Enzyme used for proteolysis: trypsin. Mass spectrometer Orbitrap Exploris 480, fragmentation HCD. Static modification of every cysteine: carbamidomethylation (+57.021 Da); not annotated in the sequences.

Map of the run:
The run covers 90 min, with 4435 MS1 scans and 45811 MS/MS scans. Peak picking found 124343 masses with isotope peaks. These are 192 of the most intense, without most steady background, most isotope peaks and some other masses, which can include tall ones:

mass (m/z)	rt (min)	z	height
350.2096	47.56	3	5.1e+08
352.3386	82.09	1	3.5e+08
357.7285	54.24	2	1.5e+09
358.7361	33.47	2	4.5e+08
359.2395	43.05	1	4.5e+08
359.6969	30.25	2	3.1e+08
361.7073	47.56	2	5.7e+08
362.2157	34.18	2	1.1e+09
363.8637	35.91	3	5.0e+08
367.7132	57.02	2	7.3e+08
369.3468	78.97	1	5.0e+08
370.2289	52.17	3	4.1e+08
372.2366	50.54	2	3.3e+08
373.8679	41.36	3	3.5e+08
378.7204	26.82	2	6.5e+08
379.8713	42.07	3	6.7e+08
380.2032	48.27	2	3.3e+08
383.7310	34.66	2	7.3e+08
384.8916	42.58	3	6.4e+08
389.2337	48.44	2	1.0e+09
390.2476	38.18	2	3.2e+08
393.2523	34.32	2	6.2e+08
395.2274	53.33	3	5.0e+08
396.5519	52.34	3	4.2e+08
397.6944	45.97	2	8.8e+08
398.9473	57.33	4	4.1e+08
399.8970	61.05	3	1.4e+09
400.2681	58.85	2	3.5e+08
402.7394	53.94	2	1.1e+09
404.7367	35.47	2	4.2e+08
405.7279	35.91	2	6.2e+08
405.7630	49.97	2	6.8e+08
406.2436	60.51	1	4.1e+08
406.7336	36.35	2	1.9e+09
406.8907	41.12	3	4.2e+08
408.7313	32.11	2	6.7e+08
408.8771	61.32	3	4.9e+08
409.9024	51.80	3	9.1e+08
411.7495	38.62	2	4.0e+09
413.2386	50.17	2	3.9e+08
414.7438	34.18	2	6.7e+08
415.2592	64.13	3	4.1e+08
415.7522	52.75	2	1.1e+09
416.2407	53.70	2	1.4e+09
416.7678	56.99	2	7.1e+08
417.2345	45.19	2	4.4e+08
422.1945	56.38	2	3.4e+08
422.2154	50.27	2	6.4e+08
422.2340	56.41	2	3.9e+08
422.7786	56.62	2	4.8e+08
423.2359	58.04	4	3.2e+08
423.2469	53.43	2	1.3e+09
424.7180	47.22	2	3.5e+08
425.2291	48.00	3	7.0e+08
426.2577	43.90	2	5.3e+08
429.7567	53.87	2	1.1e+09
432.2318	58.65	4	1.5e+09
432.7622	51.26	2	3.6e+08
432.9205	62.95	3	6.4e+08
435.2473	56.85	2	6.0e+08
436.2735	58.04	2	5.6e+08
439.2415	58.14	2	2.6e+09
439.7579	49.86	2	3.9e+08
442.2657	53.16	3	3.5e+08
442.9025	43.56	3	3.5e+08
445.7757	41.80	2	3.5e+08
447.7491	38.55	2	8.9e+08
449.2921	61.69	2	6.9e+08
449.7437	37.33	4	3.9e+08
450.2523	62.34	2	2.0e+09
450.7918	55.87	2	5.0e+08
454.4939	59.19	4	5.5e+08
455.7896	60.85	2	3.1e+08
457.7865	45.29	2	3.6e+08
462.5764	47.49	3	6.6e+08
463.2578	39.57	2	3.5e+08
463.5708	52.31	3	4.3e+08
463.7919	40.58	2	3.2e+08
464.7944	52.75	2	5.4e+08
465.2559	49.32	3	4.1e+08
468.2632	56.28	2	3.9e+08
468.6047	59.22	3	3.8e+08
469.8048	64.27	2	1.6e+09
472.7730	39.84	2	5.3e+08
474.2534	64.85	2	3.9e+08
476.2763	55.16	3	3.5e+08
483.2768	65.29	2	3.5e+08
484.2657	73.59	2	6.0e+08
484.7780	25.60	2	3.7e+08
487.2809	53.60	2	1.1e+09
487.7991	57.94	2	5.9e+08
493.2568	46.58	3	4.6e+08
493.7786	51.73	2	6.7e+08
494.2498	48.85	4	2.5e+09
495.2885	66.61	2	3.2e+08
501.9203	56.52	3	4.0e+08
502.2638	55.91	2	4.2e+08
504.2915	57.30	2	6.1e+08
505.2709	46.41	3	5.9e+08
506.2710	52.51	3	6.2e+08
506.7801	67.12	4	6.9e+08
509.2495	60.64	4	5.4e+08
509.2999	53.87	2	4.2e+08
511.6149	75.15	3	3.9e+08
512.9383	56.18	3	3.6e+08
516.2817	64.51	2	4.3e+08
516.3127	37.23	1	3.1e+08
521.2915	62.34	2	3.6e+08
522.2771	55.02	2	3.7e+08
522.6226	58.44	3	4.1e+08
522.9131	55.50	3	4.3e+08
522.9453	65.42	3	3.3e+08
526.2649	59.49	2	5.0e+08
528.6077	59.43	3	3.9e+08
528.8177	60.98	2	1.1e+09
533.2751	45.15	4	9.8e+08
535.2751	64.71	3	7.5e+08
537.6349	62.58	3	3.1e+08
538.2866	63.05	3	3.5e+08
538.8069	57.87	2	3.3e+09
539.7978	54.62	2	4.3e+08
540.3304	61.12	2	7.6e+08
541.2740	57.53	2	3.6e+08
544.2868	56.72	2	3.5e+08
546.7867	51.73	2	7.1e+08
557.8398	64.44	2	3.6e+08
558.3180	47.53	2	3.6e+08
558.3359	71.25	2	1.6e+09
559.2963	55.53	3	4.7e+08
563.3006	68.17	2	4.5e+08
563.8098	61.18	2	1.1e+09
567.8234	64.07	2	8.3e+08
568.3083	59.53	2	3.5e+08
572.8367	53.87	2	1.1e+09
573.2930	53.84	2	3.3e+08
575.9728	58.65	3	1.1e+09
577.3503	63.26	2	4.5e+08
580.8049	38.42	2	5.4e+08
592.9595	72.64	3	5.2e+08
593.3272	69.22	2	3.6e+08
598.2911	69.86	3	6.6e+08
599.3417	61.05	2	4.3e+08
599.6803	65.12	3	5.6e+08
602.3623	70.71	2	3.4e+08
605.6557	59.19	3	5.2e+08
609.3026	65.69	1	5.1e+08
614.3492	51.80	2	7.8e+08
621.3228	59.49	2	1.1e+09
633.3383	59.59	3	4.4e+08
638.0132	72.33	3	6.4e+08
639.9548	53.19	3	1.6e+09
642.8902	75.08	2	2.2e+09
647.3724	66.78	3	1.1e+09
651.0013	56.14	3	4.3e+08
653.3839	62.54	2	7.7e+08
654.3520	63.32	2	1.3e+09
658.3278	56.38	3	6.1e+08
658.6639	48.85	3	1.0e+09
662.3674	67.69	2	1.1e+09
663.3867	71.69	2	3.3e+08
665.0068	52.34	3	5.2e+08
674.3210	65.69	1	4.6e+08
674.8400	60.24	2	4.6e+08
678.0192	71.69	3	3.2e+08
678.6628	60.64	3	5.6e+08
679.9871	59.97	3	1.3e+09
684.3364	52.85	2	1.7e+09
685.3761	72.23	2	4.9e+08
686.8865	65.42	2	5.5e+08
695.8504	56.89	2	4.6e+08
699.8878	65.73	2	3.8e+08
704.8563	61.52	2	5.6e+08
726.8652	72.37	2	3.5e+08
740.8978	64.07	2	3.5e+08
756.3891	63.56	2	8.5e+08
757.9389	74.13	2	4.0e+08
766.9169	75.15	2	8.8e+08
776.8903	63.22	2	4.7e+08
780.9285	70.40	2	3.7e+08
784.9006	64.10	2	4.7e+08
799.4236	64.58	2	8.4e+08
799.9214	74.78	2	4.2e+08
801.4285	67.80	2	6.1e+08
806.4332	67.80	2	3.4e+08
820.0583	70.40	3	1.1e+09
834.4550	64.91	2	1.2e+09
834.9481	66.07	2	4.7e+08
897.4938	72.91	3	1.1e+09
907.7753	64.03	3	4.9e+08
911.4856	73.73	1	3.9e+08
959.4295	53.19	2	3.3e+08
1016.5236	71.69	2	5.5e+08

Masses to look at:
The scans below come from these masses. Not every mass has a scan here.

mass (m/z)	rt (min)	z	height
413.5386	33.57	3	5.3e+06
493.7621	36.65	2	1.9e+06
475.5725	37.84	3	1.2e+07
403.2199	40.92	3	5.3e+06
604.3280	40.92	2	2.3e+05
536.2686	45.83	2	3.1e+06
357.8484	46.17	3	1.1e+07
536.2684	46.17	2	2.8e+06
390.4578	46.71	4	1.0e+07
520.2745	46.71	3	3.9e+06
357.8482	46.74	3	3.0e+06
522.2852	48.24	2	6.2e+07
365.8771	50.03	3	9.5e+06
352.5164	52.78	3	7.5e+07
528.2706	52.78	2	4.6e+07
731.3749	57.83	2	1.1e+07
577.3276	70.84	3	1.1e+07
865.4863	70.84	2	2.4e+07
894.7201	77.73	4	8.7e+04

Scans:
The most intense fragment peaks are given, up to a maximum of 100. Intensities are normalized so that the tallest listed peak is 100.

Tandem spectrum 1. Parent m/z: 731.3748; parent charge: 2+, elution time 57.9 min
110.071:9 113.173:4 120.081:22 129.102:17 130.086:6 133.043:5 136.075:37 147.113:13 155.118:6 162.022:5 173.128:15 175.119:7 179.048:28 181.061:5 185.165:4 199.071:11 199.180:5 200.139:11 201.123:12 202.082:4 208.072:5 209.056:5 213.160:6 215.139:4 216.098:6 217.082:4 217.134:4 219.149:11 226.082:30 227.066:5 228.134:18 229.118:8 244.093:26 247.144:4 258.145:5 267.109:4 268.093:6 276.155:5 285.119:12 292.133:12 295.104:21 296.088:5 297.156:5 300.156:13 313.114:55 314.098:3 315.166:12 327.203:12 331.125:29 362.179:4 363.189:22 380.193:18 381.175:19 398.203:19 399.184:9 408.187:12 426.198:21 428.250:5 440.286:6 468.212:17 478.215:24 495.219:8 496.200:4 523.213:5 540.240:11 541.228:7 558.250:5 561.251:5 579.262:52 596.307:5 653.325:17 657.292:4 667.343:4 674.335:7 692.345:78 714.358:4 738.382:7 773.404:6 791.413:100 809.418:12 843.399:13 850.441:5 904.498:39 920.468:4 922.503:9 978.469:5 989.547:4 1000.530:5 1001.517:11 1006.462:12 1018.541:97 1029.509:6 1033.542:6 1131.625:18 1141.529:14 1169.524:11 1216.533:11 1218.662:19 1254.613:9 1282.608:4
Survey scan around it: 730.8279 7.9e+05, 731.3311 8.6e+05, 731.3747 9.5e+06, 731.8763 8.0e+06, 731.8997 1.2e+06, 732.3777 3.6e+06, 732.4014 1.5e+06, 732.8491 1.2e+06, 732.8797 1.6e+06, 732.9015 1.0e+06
Suggested sequence: ENSINIVLTDSEK
Reliability: 0.99
Fragment assignments:
147.113: y1 +K
276.155: y2 +E
363.189: y3 +S
478.215: y4 +D
579.262: y5 +T
692.345: y6 +L
791.413: y7 +V
904.498: y8 +I
1018.541: y9 +N
1131.625: y10 +I
1218.662: y11 +S
244.093: b2 +EN
331.125: b3 +S
558.250: b5 +IN
129.102: y1-H2O
130.086: y1-NH3
258.145: y2-H2O
561.251: y5-H2O
674.335: y6-H2O
773.404: y7-H2O
1000.530: y9-H2O
1001.517: y9-NH3
226.082: b2-H2O
227.066: b2-NH3
313.114: b3-H2O
314.098: b3-NH3
426.198: b4-H2O
540.240: b5-H2O
541.228: b5-NH3
653.325: b6-H2O
216.098: a2
173.128: internal SI-CO
185.165: internal IV-CO
199.071: internal TD-H2O
200.139: internal IN-CO
201.123: internal SI
202.082: internal NS
213.160: internal IV
215.139: internal LT
217.082: internal TD
228.134: internal IN
297.156: internal NSI-H2O
315.166: internal NSI
327.203: internal NIV
428.250: internal SINI
440.286: internal INIV

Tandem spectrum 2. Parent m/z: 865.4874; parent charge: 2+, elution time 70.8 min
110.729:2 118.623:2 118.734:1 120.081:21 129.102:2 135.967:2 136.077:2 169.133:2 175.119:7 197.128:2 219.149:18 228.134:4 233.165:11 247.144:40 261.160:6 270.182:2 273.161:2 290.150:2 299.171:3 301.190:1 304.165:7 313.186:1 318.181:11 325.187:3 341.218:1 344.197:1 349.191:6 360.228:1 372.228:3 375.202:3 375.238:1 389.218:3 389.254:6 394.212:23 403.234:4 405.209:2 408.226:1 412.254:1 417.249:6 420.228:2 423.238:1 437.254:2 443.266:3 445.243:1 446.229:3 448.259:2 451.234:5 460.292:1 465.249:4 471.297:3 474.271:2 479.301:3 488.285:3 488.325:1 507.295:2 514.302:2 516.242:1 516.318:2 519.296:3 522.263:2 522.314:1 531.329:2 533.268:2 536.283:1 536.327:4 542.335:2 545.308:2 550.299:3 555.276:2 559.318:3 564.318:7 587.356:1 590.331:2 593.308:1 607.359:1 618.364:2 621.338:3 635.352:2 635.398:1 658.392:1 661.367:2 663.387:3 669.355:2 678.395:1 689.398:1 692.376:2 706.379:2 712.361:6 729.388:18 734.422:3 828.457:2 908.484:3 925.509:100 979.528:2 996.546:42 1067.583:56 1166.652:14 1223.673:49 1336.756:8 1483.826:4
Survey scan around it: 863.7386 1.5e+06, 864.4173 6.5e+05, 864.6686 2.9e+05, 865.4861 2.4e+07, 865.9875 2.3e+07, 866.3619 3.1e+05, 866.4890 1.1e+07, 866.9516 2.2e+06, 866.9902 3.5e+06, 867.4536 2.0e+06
Suggested sequence: FVFIGVAAPVPVQTER
Reliability: 0.99
Fragment assignments:
175.119: y1 +R
405.209: y3 +TE
533.268: y4 +Q
729.388: y6 +PV
828.457: y7 +V
925.509: y8 +P
996.546: y9 +A
1067.583: y10 +A
1166.652: y11 +V
1223.673: y12 +G
1336.756: y13 +I
1483.826: y14 +F
247.144: b2 +FV
394.212: b3 +F
507.295: b4 +I
564.318: b5 +G
663.387: b6 +V
734.422: b7 +A
516.242: y4-NH3
712.361: y6-NH3
908.484: y8-NH3
979.528: y9-NH3
219.149: a2
479.301: a4
169.133: internal PV-CO
197.128: internal PV
228.134: internal VQ
233.165: internal FI-CO
261.160: internal FI
270.182: internal IGV
299.171: internal GVAA
318.181: internal FIG
325.187: internal PVQ
341.218: internal IGVA
360.228: internal VFI
417.249: internal VFIG
555.276: internal PVQTE
120.081: Imm-F

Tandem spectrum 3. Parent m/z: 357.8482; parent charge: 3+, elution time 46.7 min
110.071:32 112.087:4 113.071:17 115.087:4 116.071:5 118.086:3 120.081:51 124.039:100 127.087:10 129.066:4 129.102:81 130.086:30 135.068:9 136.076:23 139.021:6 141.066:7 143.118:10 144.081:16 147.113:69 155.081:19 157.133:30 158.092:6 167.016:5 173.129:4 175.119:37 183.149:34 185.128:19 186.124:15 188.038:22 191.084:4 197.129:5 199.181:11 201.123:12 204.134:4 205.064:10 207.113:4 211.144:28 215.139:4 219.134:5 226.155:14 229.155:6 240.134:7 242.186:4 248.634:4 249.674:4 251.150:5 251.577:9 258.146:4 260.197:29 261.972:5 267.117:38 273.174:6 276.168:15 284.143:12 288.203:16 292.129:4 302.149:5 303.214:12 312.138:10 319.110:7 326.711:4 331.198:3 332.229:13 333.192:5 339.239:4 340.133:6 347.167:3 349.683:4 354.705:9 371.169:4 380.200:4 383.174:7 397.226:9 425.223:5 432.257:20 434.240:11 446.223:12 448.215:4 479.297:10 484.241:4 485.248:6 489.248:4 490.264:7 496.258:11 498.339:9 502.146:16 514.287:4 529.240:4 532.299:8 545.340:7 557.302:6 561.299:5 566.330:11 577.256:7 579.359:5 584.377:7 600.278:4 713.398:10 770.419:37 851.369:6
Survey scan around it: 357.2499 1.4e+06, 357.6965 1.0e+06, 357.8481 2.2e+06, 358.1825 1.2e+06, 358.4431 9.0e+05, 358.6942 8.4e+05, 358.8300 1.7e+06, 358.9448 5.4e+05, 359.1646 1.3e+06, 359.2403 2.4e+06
Suggested sequence: GM[Oxidation]PGFSFGKK
Reliability: 0.99
Fragment assignments:
147.113: y1 +K
332.229: y3 +GK
479.297: y4 +F
566.330: y5 +S
713.398: y6 +F
770.419: y7 +G
434.240: y8²⁺ +P
205.064: b2 +GM[Oxidation]
129.102: y1-H2O
130.086: y1-NH3
141.066: b2-CH4SO
529.240: b6-CH4SO
120.081: Imm-F

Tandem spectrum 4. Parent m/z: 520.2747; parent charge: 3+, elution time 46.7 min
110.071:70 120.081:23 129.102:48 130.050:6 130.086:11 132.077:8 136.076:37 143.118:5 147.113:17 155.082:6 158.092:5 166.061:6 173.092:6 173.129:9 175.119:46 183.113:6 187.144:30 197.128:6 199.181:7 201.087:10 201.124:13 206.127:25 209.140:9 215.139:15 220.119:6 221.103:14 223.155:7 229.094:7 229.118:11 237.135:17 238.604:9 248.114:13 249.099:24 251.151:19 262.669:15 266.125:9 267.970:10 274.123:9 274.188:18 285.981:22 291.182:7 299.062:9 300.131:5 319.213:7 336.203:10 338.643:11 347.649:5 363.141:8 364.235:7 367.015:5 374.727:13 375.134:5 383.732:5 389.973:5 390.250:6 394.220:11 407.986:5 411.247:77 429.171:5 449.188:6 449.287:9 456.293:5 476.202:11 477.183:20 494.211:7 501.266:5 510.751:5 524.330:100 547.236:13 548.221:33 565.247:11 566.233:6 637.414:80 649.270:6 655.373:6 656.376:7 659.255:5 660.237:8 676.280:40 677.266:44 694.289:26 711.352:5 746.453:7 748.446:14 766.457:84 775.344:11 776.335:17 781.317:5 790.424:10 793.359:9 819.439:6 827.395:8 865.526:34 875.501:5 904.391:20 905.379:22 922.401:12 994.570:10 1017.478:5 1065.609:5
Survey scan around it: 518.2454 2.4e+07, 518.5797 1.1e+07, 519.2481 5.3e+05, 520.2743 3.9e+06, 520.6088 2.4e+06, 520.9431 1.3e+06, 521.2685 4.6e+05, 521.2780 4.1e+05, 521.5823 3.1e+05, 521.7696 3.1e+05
Suggested sequence: QHNNAEVEIIHVR
Reliability: 0.99
Fragment assignments:
175.119: y1 +R
274.188: y2 +V
411.247: y3 +H
206.127: y3²⁺
524.330: y4 +I
262.669: y4²⁺
637.414: y5 +I
319.213: y5²⁺
766.457: y6 +E
383.732: y6²⁺
865.526: y7 +V
994.570: y8 +E
1065.609: y9 +A
266.125: b2 +QH
494.211: b4 +NN
565.247: b5 +A
694.289: b6 +E
347.649: b6²⁺
793.359: b7 +V
922.401: b8 +E
158.092: y1-NH3
394.220: y3-NH3
748.446: y6-H2O
374.727: y6-H2O²⁺
248.114: b2-H2O
249.099: b2-NH3
363.141: b3-NH3
476.202: b4-H2O
477.183: b4-NH3
238.604: b4-H2O²⁺
547.236: b5-H2O
548.221: b5-NH3
274.123: b5-H2O²⁺
676.280: b6-H2O
677.266: b6-NH3
338.643: b6-H2O²⁺
775.344: b7-H2O
776.335: b7-NH3
904.391: b8-H2O
905.379: b8-NH3
1017.478: b9-H2O
173.092: internal AE-CO
201.087: internal AE
201.124: internal EV-CO
209.140: internal HV-CO
223.155: internal IH-CO
229.094: internal NN
229.118: internal EV
237.135: internal HV
251.151: internal IH
300.131: internal NNA
364.235: internal IIH
429.171: internal NNAE
110.071: Imm-H

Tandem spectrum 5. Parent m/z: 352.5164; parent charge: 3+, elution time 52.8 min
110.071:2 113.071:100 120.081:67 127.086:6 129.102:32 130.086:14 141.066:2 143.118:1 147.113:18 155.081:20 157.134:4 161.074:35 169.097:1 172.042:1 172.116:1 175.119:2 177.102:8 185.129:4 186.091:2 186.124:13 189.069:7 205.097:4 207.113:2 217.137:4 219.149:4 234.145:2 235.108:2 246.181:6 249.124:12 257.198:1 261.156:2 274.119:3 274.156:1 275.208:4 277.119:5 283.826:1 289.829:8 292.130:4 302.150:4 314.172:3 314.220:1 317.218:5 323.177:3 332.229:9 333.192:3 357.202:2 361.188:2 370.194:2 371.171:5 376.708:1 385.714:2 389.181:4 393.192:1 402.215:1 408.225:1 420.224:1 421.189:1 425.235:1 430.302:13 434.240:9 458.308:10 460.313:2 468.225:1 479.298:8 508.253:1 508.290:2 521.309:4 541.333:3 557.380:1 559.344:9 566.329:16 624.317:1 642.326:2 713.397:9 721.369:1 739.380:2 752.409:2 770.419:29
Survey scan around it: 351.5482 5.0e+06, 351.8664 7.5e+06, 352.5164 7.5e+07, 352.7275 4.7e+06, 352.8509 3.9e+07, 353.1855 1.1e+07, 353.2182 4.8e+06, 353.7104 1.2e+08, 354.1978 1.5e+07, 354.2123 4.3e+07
Against scan 3, the neutral mass is about 16.00 Da lighter. Recurring here: that scan's y1, y3, y4, y5, y6, y7 and y8²⁺. Moved by the same mass: that scan's b2 to 189.069.
Suggested sequence: GMPGFSFGKK
Reliability: 0.99
Fragment assignments:
147.113: y1 +K
275.208: y2 +K
332.229: y3 +G
479.298: y4 +F
566.329: y5 +S
713.397: y6 +F
357.202: y6²⁺
770.419: y7 +G
385.714: y7²⁺
434.240: y8²⁺ +P
289.829: y8³⁺
189.069: b2 +GM
129.102: y1-H2O
130.086: y1-NH3
257.198: y2-H2O
314.220: y3-H2O
752.409: y7-H2O
376.708: y7-H2O²⁺
425.235: y8-H2O²⁺
161.074: a2
274.119: internal GFS-H2O
292.130: internal GFS
302.150: internal PGF
333.192: internal FGK
389.181: internal PGFS
420.224: internal SFGK
120.081: Imm-F

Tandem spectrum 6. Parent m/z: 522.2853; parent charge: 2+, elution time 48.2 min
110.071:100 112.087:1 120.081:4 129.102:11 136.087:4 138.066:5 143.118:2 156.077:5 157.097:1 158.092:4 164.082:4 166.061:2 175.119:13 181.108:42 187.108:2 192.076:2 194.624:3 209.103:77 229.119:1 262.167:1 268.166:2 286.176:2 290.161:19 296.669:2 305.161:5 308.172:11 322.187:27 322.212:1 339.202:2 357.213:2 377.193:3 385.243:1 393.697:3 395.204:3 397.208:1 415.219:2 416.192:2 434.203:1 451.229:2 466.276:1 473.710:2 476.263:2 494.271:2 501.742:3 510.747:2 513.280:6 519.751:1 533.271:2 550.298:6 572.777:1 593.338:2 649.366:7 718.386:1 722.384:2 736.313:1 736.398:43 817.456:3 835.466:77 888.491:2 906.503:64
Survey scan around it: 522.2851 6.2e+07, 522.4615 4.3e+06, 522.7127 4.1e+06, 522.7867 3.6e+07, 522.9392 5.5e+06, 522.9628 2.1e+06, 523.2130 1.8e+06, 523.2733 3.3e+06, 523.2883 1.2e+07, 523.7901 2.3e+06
Suggested sequence: HAVSVVEFR
Reliability: 0.99
Fragment assignments:
175.119: y1 +R
322.187: y2 +F
451.229: y3 +E
550.298: y4 +V
649.366: y5 +V
736.398: y6 +S
835.466: y7 +V
906.503: y8 +A
209.103: b2 +HA
308.172: b3 +V
395.204: b4 +S
494.271: b5 +V
593.338: b6 +V
722.384: b7 +E
158.092: y1-NH3
305.161: y2-NH3
434.203: y3-NH3
533.271: y4-NH3
718.386: y6-H2O
817.456: y7-H2O
888.491: y8-H2O
290.161: b3-H2O
377.193: b4-H2O
476.263: b5-H2O
181.108: a2
466.276: a5
513.280: precursor-H2O²⁺
187.108: internal VS
229.119: internal VE
268.166: internal VSV-H2O
286.176: internal VSV
357.213: internal AVSV
385.243: internal VSVV
415.219: internal SVVE
110.071: Imm-H
112.087: Imm-R-NH3
120.081: Imm-F

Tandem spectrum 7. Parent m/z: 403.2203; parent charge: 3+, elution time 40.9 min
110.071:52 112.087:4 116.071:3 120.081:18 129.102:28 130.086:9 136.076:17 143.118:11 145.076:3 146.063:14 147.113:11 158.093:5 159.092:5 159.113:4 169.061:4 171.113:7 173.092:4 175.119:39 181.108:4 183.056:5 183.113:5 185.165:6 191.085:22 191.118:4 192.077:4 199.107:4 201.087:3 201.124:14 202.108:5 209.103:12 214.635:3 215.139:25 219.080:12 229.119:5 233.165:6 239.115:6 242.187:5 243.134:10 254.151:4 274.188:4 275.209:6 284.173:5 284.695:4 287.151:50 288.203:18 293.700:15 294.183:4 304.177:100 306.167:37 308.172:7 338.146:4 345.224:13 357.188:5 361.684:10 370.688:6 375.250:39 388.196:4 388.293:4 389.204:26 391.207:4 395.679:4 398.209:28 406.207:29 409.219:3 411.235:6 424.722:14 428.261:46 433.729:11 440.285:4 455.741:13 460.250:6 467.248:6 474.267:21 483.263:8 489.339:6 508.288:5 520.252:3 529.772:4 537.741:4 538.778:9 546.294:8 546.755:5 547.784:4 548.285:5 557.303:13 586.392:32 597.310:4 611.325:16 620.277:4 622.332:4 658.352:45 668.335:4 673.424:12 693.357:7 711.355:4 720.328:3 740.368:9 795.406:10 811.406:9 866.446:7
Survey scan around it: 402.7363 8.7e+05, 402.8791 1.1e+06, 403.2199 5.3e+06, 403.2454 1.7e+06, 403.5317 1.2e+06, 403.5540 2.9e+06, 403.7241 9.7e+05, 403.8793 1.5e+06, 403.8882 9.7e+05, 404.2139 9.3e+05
Suggested sequence: LEVAHTEPGVR
Reliability: 0.99
Fragment assignments:
175.119: y1 +R
274.188: y2 +V
428.261: y4 +PG
214.635: y4²⁺
557.303: y5 +E
658.352: y6 +T
795.406: y7 +H
398.209: y7²⁺
866.446: y8 +A
433.729: y8²⁺
483.263: y9²⁺ +V
547.784: y10²⁺ +E
243.134: b2 +LE
158.093: y1-NH3
411.235: y4-NH3
389.204: y7-H2O²⁺
424.722: y8-H2O²⁺
538.778: y10-H2O²⁺
215.139: a2
254.151: internal PGV
308.172: internal VAH
409.219: internal VAHT
110.071: Imm-H
112.087: Imm-R-NH3
548.285: y10²⁺ iso1

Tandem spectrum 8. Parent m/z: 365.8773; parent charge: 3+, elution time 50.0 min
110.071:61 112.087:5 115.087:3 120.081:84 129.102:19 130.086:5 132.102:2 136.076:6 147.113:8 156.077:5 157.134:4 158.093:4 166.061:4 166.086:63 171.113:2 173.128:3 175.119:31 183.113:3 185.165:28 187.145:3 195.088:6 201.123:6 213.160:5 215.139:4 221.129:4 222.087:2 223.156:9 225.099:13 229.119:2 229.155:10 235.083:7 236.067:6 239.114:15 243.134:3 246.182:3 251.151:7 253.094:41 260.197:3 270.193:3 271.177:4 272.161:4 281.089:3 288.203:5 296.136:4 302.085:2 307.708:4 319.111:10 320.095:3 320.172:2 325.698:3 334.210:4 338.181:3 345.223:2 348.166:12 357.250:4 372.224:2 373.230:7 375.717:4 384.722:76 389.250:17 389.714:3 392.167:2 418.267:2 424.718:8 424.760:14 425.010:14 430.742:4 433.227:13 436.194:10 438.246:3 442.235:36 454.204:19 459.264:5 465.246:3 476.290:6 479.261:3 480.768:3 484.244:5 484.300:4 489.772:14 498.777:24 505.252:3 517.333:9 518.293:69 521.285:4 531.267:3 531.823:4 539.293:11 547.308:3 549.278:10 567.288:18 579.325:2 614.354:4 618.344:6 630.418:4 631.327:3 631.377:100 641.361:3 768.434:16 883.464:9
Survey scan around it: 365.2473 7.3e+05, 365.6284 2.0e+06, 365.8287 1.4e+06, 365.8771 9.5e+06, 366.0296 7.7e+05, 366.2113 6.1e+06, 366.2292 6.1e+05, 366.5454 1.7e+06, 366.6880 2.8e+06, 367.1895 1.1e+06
Suggested sequence: VIDEITHIR
Reliability: 0.50
Alternative assignments: VIDEIHTIR - 0.10
These differ by one swap of neighbours.
Fragment assignments (first sequence):
175.119: y1 +R
288.203: y2 +I
768.434: y6
384.722: y6²⁺
883.464: y7 +D
442.235: y7²⁺
498.777: y8²⁺ +I
213.160: b2 +VI
158.093: y1-NH3
270.193: y2-H2O
271.177: y2-NH3
375.717: y6-H2O²⁺
433.227: y7-H2O²⁺
489.772: y8-H2O²⁺
185.165: a2
110.071: Imm-H
112.087: Imm-R-NH3

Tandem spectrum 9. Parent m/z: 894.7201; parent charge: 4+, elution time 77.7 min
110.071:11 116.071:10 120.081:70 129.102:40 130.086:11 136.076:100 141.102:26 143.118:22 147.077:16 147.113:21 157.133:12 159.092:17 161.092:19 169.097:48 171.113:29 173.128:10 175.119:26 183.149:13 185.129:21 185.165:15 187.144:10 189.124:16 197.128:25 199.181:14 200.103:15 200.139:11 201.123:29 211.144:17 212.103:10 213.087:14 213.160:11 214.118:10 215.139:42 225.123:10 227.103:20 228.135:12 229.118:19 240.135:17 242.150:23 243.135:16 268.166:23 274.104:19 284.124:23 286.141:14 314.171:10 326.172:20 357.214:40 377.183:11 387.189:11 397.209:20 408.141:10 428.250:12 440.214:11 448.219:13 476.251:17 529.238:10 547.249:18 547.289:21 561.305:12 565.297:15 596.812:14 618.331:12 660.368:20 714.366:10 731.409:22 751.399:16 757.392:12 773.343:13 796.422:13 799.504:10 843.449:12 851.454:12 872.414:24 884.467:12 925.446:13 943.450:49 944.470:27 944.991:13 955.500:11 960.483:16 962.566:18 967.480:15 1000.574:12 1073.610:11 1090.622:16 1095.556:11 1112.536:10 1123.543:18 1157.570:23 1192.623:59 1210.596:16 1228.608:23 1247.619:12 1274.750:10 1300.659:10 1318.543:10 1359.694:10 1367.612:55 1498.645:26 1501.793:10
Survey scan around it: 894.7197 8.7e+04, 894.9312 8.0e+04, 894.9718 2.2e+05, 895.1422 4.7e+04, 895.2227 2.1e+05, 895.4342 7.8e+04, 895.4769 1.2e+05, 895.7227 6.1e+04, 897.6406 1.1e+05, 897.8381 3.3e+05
Suggested sequence: VAAAYAIAGIVKDEELSADYIIPSTFNPEVAPAVA
Reliability: 0.90
Fragment assignments:
189.124: y2 +VA
357.214: y4 +PA
428.250: y5 +A
171.113: b2 +VA
242.150: b3 +A
476.251: b5 +AY
547.289: b6 +A
660.368: b7 +I
731.409: b8 +A
1000.574: b11 +GIV
1501.793: b15
751.399: b15²⁺
851.454: b17²⁺ +LS
143.118: a2
1192.623: precursor³⁺
214.118: internal AAA
240.135: internal APA
268.166: internal VAP
274.104: internal SAD
286.141: internal PST
326.172: internal PEV
377.183: internal AAAY
387.189: internal LSAD
397.209: internal PEVA
440.214: internal NPEV
547.249: internal PSTFN
565.297: internal PEVAPA
120.081: Imm-F
136.076: Imm-Y

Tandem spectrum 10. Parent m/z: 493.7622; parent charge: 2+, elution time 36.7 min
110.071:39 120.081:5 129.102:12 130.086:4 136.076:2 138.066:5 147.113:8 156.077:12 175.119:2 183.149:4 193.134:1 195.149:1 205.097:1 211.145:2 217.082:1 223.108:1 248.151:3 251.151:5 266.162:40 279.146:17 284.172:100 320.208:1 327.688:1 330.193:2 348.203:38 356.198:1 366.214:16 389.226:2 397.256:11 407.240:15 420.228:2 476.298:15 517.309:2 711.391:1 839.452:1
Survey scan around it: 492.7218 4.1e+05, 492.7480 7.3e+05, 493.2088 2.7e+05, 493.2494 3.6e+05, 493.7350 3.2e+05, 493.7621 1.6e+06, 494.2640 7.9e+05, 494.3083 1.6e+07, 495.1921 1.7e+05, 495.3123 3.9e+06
Suggested sequence: FGAGHQLTR
Reliability: 0.90
Fragment assignments:
175.119: y1 +R
517.309: y4 +QLT
327.688: y5²⁺ +H
711.391: y6 +G
356.198: y6²⁺
839.452: y8 +GA
420.228: y8²⁺
205.097: b2 +FG
110.071: Imm-H
120.081: Imm-F

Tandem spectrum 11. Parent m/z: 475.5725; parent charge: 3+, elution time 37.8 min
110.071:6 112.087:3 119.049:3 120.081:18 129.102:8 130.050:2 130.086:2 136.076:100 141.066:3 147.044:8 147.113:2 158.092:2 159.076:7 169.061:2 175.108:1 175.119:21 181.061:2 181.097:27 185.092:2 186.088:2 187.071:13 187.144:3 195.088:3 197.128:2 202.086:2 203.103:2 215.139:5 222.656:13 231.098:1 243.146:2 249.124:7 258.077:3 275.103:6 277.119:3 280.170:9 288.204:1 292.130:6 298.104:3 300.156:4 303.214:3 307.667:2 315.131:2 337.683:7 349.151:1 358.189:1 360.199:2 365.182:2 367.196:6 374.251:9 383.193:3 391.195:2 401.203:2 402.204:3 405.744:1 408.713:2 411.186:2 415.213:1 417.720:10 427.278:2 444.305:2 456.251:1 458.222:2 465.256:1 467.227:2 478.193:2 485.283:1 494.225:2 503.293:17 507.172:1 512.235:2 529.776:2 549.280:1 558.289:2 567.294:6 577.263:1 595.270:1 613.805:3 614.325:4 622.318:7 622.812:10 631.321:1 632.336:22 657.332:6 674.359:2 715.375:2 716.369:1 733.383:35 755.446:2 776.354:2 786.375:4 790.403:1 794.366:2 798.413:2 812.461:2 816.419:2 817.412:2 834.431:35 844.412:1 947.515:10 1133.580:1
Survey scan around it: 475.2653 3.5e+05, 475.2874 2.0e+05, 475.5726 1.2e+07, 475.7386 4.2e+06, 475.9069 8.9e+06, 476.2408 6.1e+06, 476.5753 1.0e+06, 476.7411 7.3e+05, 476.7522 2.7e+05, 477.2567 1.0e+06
Suggested sequence: YQGELTTEEAKR
Reliability: 0.99
Fragment assignments:
175.119: y1 +R
303.214: y2 +K
374.251: y3 +A
503.293: y4 +E
632.336: y5 +E
733.383: y6 +T
367.196: y6²⁺
834.431: y7 +T
417.720: y7²⁺
947.515: y8 +L
1133.580: y10 +GE
567.294: y10²⁺
631.321: y11²⁺ +Q
292.130: b2 +YQ
349.151: b3 +G
478.193: b4 +E
158.092: y1-NH3
485.283: y4-H2O
243.146: y4-H2O²⁺
614.325: y5-H2O
307.667: y5-H2O²⁺
715.375: y6-H2O
358.189: y6-H2O²⁺
816.419: y7-H2O
817.412: y7-NH3
408.713: y7-H2O²⁺
465.256: y8-H2O²⁺
529.776: y9-H2O²⁺
558.289: y10-H2O²⁺
622.318: y11-H2O²⁺
622.812: y11-NH3²⁺
275.103: b2-NH3
159.076: internal GE-CO
169.061: internal GE-H2O
175.108: internal TT-CO
185.092: internal TT-H2O
186.088: internal QG
187.071: internal GE
187.144: internal LT-CO
197.128: internal LT-H2O
203.103: internal TT
215.139: internal LT
231.098: internal TE
300.156: internal GEL
315.131: internal QGE
401.203: internal GELT
458.222: internal EEAK
112.087: Imm-R-NH3
136.076: Imm-Y
Probably co-isolated: FEDDIRR, 2+, precursor 475.74. Ions: b2 277.119, y3 444.305, b4 507.172, y5 674.359, b6 776.354

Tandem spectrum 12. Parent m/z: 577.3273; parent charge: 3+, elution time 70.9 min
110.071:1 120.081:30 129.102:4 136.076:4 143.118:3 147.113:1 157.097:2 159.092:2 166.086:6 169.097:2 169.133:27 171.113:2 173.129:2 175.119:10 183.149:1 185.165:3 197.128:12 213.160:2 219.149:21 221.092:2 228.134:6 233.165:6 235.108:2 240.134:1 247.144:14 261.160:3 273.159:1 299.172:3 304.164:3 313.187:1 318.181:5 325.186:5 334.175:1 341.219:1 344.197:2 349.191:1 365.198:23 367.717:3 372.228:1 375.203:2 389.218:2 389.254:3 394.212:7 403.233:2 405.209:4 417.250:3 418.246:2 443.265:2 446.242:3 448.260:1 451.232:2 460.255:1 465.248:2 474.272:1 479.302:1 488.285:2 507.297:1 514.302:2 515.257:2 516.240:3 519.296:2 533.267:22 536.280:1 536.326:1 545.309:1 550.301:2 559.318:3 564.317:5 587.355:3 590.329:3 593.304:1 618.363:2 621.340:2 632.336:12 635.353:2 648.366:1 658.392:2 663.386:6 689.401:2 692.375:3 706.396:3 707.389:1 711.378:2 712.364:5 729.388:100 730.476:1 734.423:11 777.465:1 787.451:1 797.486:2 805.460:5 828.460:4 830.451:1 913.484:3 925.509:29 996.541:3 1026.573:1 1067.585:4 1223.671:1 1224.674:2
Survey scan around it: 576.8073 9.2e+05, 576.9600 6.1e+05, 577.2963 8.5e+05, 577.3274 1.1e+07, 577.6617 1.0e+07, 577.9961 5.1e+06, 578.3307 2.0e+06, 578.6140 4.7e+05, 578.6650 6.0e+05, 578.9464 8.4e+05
The same neutral mass as scan 2, in a different charge state and at about the same time. The peaks in common include scan 2's y3, y4, y6, y7, y8, y9, y10 and y12.
Suggested sequence: FVFIGVAAPVPVQTER
Reliability: 0.99
Fragment assignments:
175.119: y1 +R
304.164: y2 +E
405.209: y3 +T
533.267: y4 +Q
632.336: y5 +V
729.388: y6 +P
365.198: y6²⁺
828.460: y7 +V
925.509: y8 +P
996.541: y9 +A
1067.585: y10 +A
1223.671: y12 +GV
247.144: b2 +FV
394.212: b3 +F
507.297: b4 +I
564.317: b5 +G
663.386: b6 +V
734.423: b7 +A
805.460: b8 +A
515.257: y4-H2O
516.240: y4-NH3
711.378: y6-H2O
712.364: y6-NH3
787.451: b8-H2O
219.149: a2
479.302: a4
536.326: a5
777.465: a8
129.102: internal GV-CO
143.118: internal IG-CO
157.097: internal GV
169.097: internal AP
169.133: internal PV-CO
171.113: internal IG
197.128: internal PV
228.134: internal VQ
233.165: internal FI-CO
240.134: internal AAP
261.160: internal FI
299.172: internal GVAA
318.181: internal FIG
325.186: internal PVQ
341.219: internal IGVA
417.250: internal VFIG
120.081: Imm-F
1224.674: y12 iso1

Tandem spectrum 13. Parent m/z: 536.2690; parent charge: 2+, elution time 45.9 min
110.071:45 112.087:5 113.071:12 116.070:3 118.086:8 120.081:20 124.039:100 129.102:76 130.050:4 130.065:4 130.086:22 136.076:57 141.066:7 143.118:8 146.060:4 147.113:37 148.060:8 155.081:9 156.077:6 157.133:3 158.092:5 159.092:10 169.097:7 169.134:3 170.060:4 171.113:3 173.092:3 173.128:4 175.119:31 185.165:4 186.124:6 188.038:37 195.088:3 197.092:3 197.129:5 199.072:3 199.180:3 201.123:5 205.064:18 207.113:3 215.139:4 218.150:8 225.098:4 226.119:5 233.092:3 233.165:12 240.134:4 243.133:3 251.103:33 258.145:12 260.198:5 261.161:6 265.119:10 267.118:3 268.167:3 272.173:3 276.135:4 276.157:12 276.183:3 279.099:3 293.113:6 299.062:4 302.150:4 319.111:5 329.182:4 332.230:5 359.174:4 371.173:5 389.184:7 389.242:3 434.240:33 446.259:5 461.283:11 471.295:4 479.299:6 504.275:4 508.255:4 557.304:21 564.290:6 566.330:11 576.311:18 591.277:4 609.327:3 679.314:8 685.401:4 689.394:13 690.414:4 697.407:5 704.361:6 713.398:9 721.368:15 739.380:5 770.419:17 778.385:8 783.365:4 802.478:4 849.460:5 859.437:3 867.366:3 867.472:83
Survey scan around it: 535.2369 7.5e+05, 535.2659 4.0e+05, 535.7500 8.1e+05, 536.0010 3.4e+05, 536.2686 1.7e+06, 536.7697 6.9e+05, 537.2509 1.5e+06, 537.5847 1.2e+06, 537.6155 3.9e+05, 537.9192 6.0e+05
Same neutral mass as scan 3, at another charge. Shared peaks include that scan's b2, y1, y3, y4, y5, y6, y7 and y8²⁺.
Suggested sequence: GM[Oxidation]PGFSFGKK
Reliability: 0.99
Fragment assignments:
147.113: y1 +K
332.230: y3 +GK
479.299: y4 +F
566.330: y5 +S
713.398: y6 +F
770.419: y7 +G
867.472: y8 +P
434.240: y8²⁺
205.064: b2 +GM[Oxidation]
129.102: y1-H2O
130.086: y1-NH3
849.460: y8-H2O
141.066: b2-CH4SO
302.150: internal PGF
389.184: internal PGFS
120.081: Imm-F

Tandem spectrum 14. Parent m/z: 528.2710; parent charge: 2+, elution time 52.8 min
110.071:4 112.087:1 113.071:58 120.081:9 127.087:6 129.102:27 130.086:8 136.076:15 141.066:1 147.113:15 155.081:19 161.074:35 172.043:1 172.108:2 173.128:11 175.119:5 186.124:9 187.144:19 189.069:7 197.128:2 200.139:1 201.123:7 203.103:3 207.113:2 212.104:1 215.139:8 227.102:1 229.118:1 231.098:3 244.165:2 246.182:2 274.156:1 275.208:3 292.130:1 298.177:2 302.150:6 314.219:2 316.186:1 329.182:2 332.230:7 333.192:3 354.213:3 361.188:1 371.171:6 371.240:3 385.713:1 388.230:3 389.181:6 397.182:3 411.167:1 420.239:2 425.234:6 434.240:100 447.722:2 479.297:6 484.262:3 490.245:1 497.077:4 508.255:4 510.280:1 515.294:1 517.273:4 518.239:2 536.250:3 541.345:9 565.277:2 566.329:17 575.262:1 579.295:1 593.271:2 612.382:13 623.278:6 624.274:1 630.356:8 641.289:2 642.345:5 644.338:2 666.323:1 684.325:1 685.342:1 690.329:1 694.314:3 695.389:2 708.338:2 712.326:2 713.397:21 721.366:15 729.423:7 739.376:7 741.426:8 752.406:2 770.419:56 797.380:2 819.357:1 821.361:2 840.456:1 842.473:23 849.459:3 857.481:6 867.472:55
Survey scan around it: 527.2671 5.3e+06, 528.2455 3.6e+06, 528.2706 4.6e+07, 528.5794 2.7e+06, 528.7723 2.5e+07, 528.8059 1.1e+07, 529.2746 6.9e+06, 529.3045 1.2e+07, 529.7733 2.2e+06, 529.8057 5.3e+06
The same neutral mass as scan 5, at another charge and at about the same time. Recurring here: scan 5's y2, y3, y4, y5, y6, y7, y7²⁺ and y8²⁺.
Suggested sequence: GMPGFSFGKK
Reliability: 0.99
Fragment assignments:
147.113: y1 +K
275.208: y2 +K
332.230: y3 +G
479.297: y4 +F
566.329: y5 +S
713.397: y6 +F
770.419: y7 +G
385.713: y7²⁺
867.472: y8 +P
434.240: y8²⁺
189.069: b2 +GM
129.102: y1-H2O
130.086: y1-NH3
314.219: y3-H2O
695.389: y6-H2O
752.406: y7-H2O
849.459: y8-H2O
425.234: y8-H2O²⁺
161.074: a2
127.087: internal PG-CO
155.081: internal PG
186.124: internal GK
292.130: internal GFS
302.150: internal PGF
333.192: internal FGK
389.181: internal PGFS
536.250: internal PGFSF
593.271: internal PGFSFG
120.081: Imm-F
Probably co-isolated: TLTEAGLPVR, 2+, precursor 528.81. Ions: y1 175.119, b2 215.139, b3 316.186, y3 371.240, y5 541.345, y6 612.382, y7 741.426, y8 842.473

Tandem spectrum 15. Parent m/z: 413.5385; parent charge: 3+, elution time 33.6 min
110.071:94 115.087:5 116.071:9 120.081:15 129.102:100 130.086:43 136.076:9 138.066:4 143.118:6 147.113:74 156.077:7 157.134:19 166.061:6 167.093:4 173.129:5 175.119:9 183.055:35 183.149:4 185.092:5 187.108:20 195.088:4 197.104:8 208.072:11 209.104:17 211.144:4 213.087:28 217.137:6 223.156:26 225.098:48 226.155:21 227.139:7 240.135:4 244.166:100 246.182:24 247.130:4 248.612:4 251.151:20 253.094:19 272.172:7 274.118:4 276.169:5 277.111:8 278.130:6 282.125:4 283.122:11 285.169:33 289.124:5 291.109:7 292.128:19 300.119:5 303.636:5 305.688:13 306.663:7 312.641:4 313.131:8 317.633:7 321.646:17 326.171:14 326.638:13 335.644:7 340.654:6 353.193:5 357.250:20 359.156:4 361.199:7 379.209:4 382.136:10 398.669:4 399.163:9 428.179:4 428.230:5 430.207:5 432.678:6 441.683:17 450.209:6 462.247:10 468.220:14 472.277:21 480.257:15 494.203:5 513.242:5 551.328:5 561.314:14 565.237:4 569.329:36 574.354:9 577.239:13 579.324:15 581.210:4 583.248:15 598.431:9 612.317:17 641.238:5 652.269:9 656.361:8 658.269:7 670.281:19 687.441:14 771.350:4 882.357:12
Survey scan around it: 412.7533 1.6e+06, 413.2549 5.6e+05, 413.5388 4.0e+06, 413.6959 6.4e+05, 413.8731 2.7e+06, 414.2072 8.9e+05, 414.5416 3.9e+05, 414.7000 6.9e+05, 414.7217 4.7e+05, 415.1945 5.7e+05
Suggested sequence: SHKDDSPDLPK
Reliability: 0.99
Fragment assignments:
147.113: y1 +K
244.166: y2 +P
357.250: y3 +L
472.277: y4 +D
569.329: y5 +P
285.169: y5²⁺
656.361: y6 +S
225.098: b2 +SH
353.193: b3 +K
468.220: b4 +D
583.248: b5 +D
292.128: b5²⁺
670.281: b6 +S
335.644: b6²⁺
882.357: b8 +PD
441.683: b8²⁺
129.102: y1-H2O
130.086: y1-NH3
226.155: y2-H2O
227.139: y2-NH3
450.209: b4-H2O
565.237: b5-H2O
283.122: b5-H2O²⁺
652.269: b6-H2O
326.638: b6-H2O²⁺
432.678: b8-H2O²⁺
197.104: a2
183.149: internal LP-CO
185.092: internal SP
211.144: internal LP
213.087: internal PD
300.119: internal DSP
326.171: internal PDL
359.156: internal KDD
110.071: Imm-H

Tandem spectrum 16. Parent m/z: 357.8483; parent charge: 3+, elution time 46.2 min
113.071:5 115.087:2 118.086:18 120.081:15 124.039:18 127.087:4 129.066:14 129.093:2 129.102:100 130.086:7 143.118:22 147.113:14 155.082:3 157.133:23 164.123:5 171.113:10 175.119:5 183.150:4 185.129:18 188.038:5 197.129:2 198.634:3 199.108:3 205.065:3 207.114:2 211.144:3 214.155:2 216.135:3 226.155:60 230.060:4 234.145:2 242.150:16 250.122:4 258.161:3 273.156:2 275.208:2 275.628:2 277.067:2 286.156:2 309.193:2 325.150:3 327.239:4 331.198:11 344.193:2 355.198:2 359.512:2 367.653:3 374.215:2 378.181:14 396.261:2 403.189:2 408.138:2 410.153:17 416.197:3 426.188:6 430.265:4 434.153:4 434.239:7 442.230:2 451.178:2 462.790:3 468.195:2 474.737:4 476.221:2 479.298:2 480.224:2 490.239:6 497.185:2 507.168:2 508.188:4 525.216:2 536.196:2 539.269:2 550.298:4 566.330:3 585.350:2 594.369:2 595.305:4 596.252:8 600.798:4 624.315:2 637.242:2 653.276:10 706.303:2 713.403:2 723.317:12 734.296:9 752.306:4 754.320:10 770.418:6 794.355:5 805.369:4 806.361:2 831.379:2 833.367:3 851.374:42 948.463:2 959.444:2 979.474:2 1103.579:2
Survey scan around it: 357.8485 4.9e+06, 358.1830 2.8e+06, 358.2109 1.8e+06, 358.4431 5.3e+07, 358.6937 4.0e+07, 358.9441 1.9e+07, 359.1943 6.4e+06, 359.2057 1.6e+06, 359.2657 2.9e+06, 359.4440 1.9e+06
Same precursor as scan 3. The peaks in common include that scan's b2, y1, y4, y5, y6, y7 and y8²⁺.
Suggested sequence: GM[Oxidation]PGFSFGKK
Reliability: 0.90
Fragment assignments:
147.113: y1 +K
275.208: y2 +K
479.298: y4 +FG
566.330: y5 +S
713.403: y6 +F
770.418: y7 +G
434.239: y8²⁺ +P
205.065: b2 +GM[Oxidation]
129.102: y1-H2O
130.086: y1-NH3
120.081: Imm-F

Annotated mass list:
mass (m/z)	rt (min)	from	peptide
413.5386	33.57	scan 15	SHKDDSPDLPK
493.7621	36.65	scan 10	FGAGHQLTR
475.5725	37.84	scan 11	YQGELTTEEAKR
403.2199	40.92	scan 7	LEVAHTEPGVR
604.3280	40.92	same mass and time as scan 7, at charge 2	LEVAHTEPGVR
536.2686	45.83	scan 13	GM[Oxidation]PGFSFGKK
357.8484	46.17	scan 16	GM[Oxidation]PGFSFGKK
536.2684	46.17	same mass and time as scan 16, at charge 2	GM[Oxidation]PGFSFGKK
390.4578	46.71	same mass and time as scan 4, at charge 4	QHNNAEVEIIHVR
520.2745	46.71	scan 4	QHNNAEVEIIHVR
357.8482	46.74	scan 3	GM[Oxidation]PGFSFGKK
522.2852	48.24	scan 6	HAVSVVEFR
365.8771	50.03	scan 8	VIDEITHIR (only a guess)
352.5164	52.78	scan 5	GMPGFSFGKK
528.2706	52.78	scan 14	GMPGFSFGKK
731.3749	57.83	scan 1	ENSINIVLTDSEK
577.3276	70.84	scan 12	FVFIGVAAPVPVQTER
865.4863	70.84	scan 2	FVFIGVAAPVPVQTER
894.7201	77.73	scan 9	VAAAYAIAGIVKDEELSADYIIPSTFNPEVAPAVA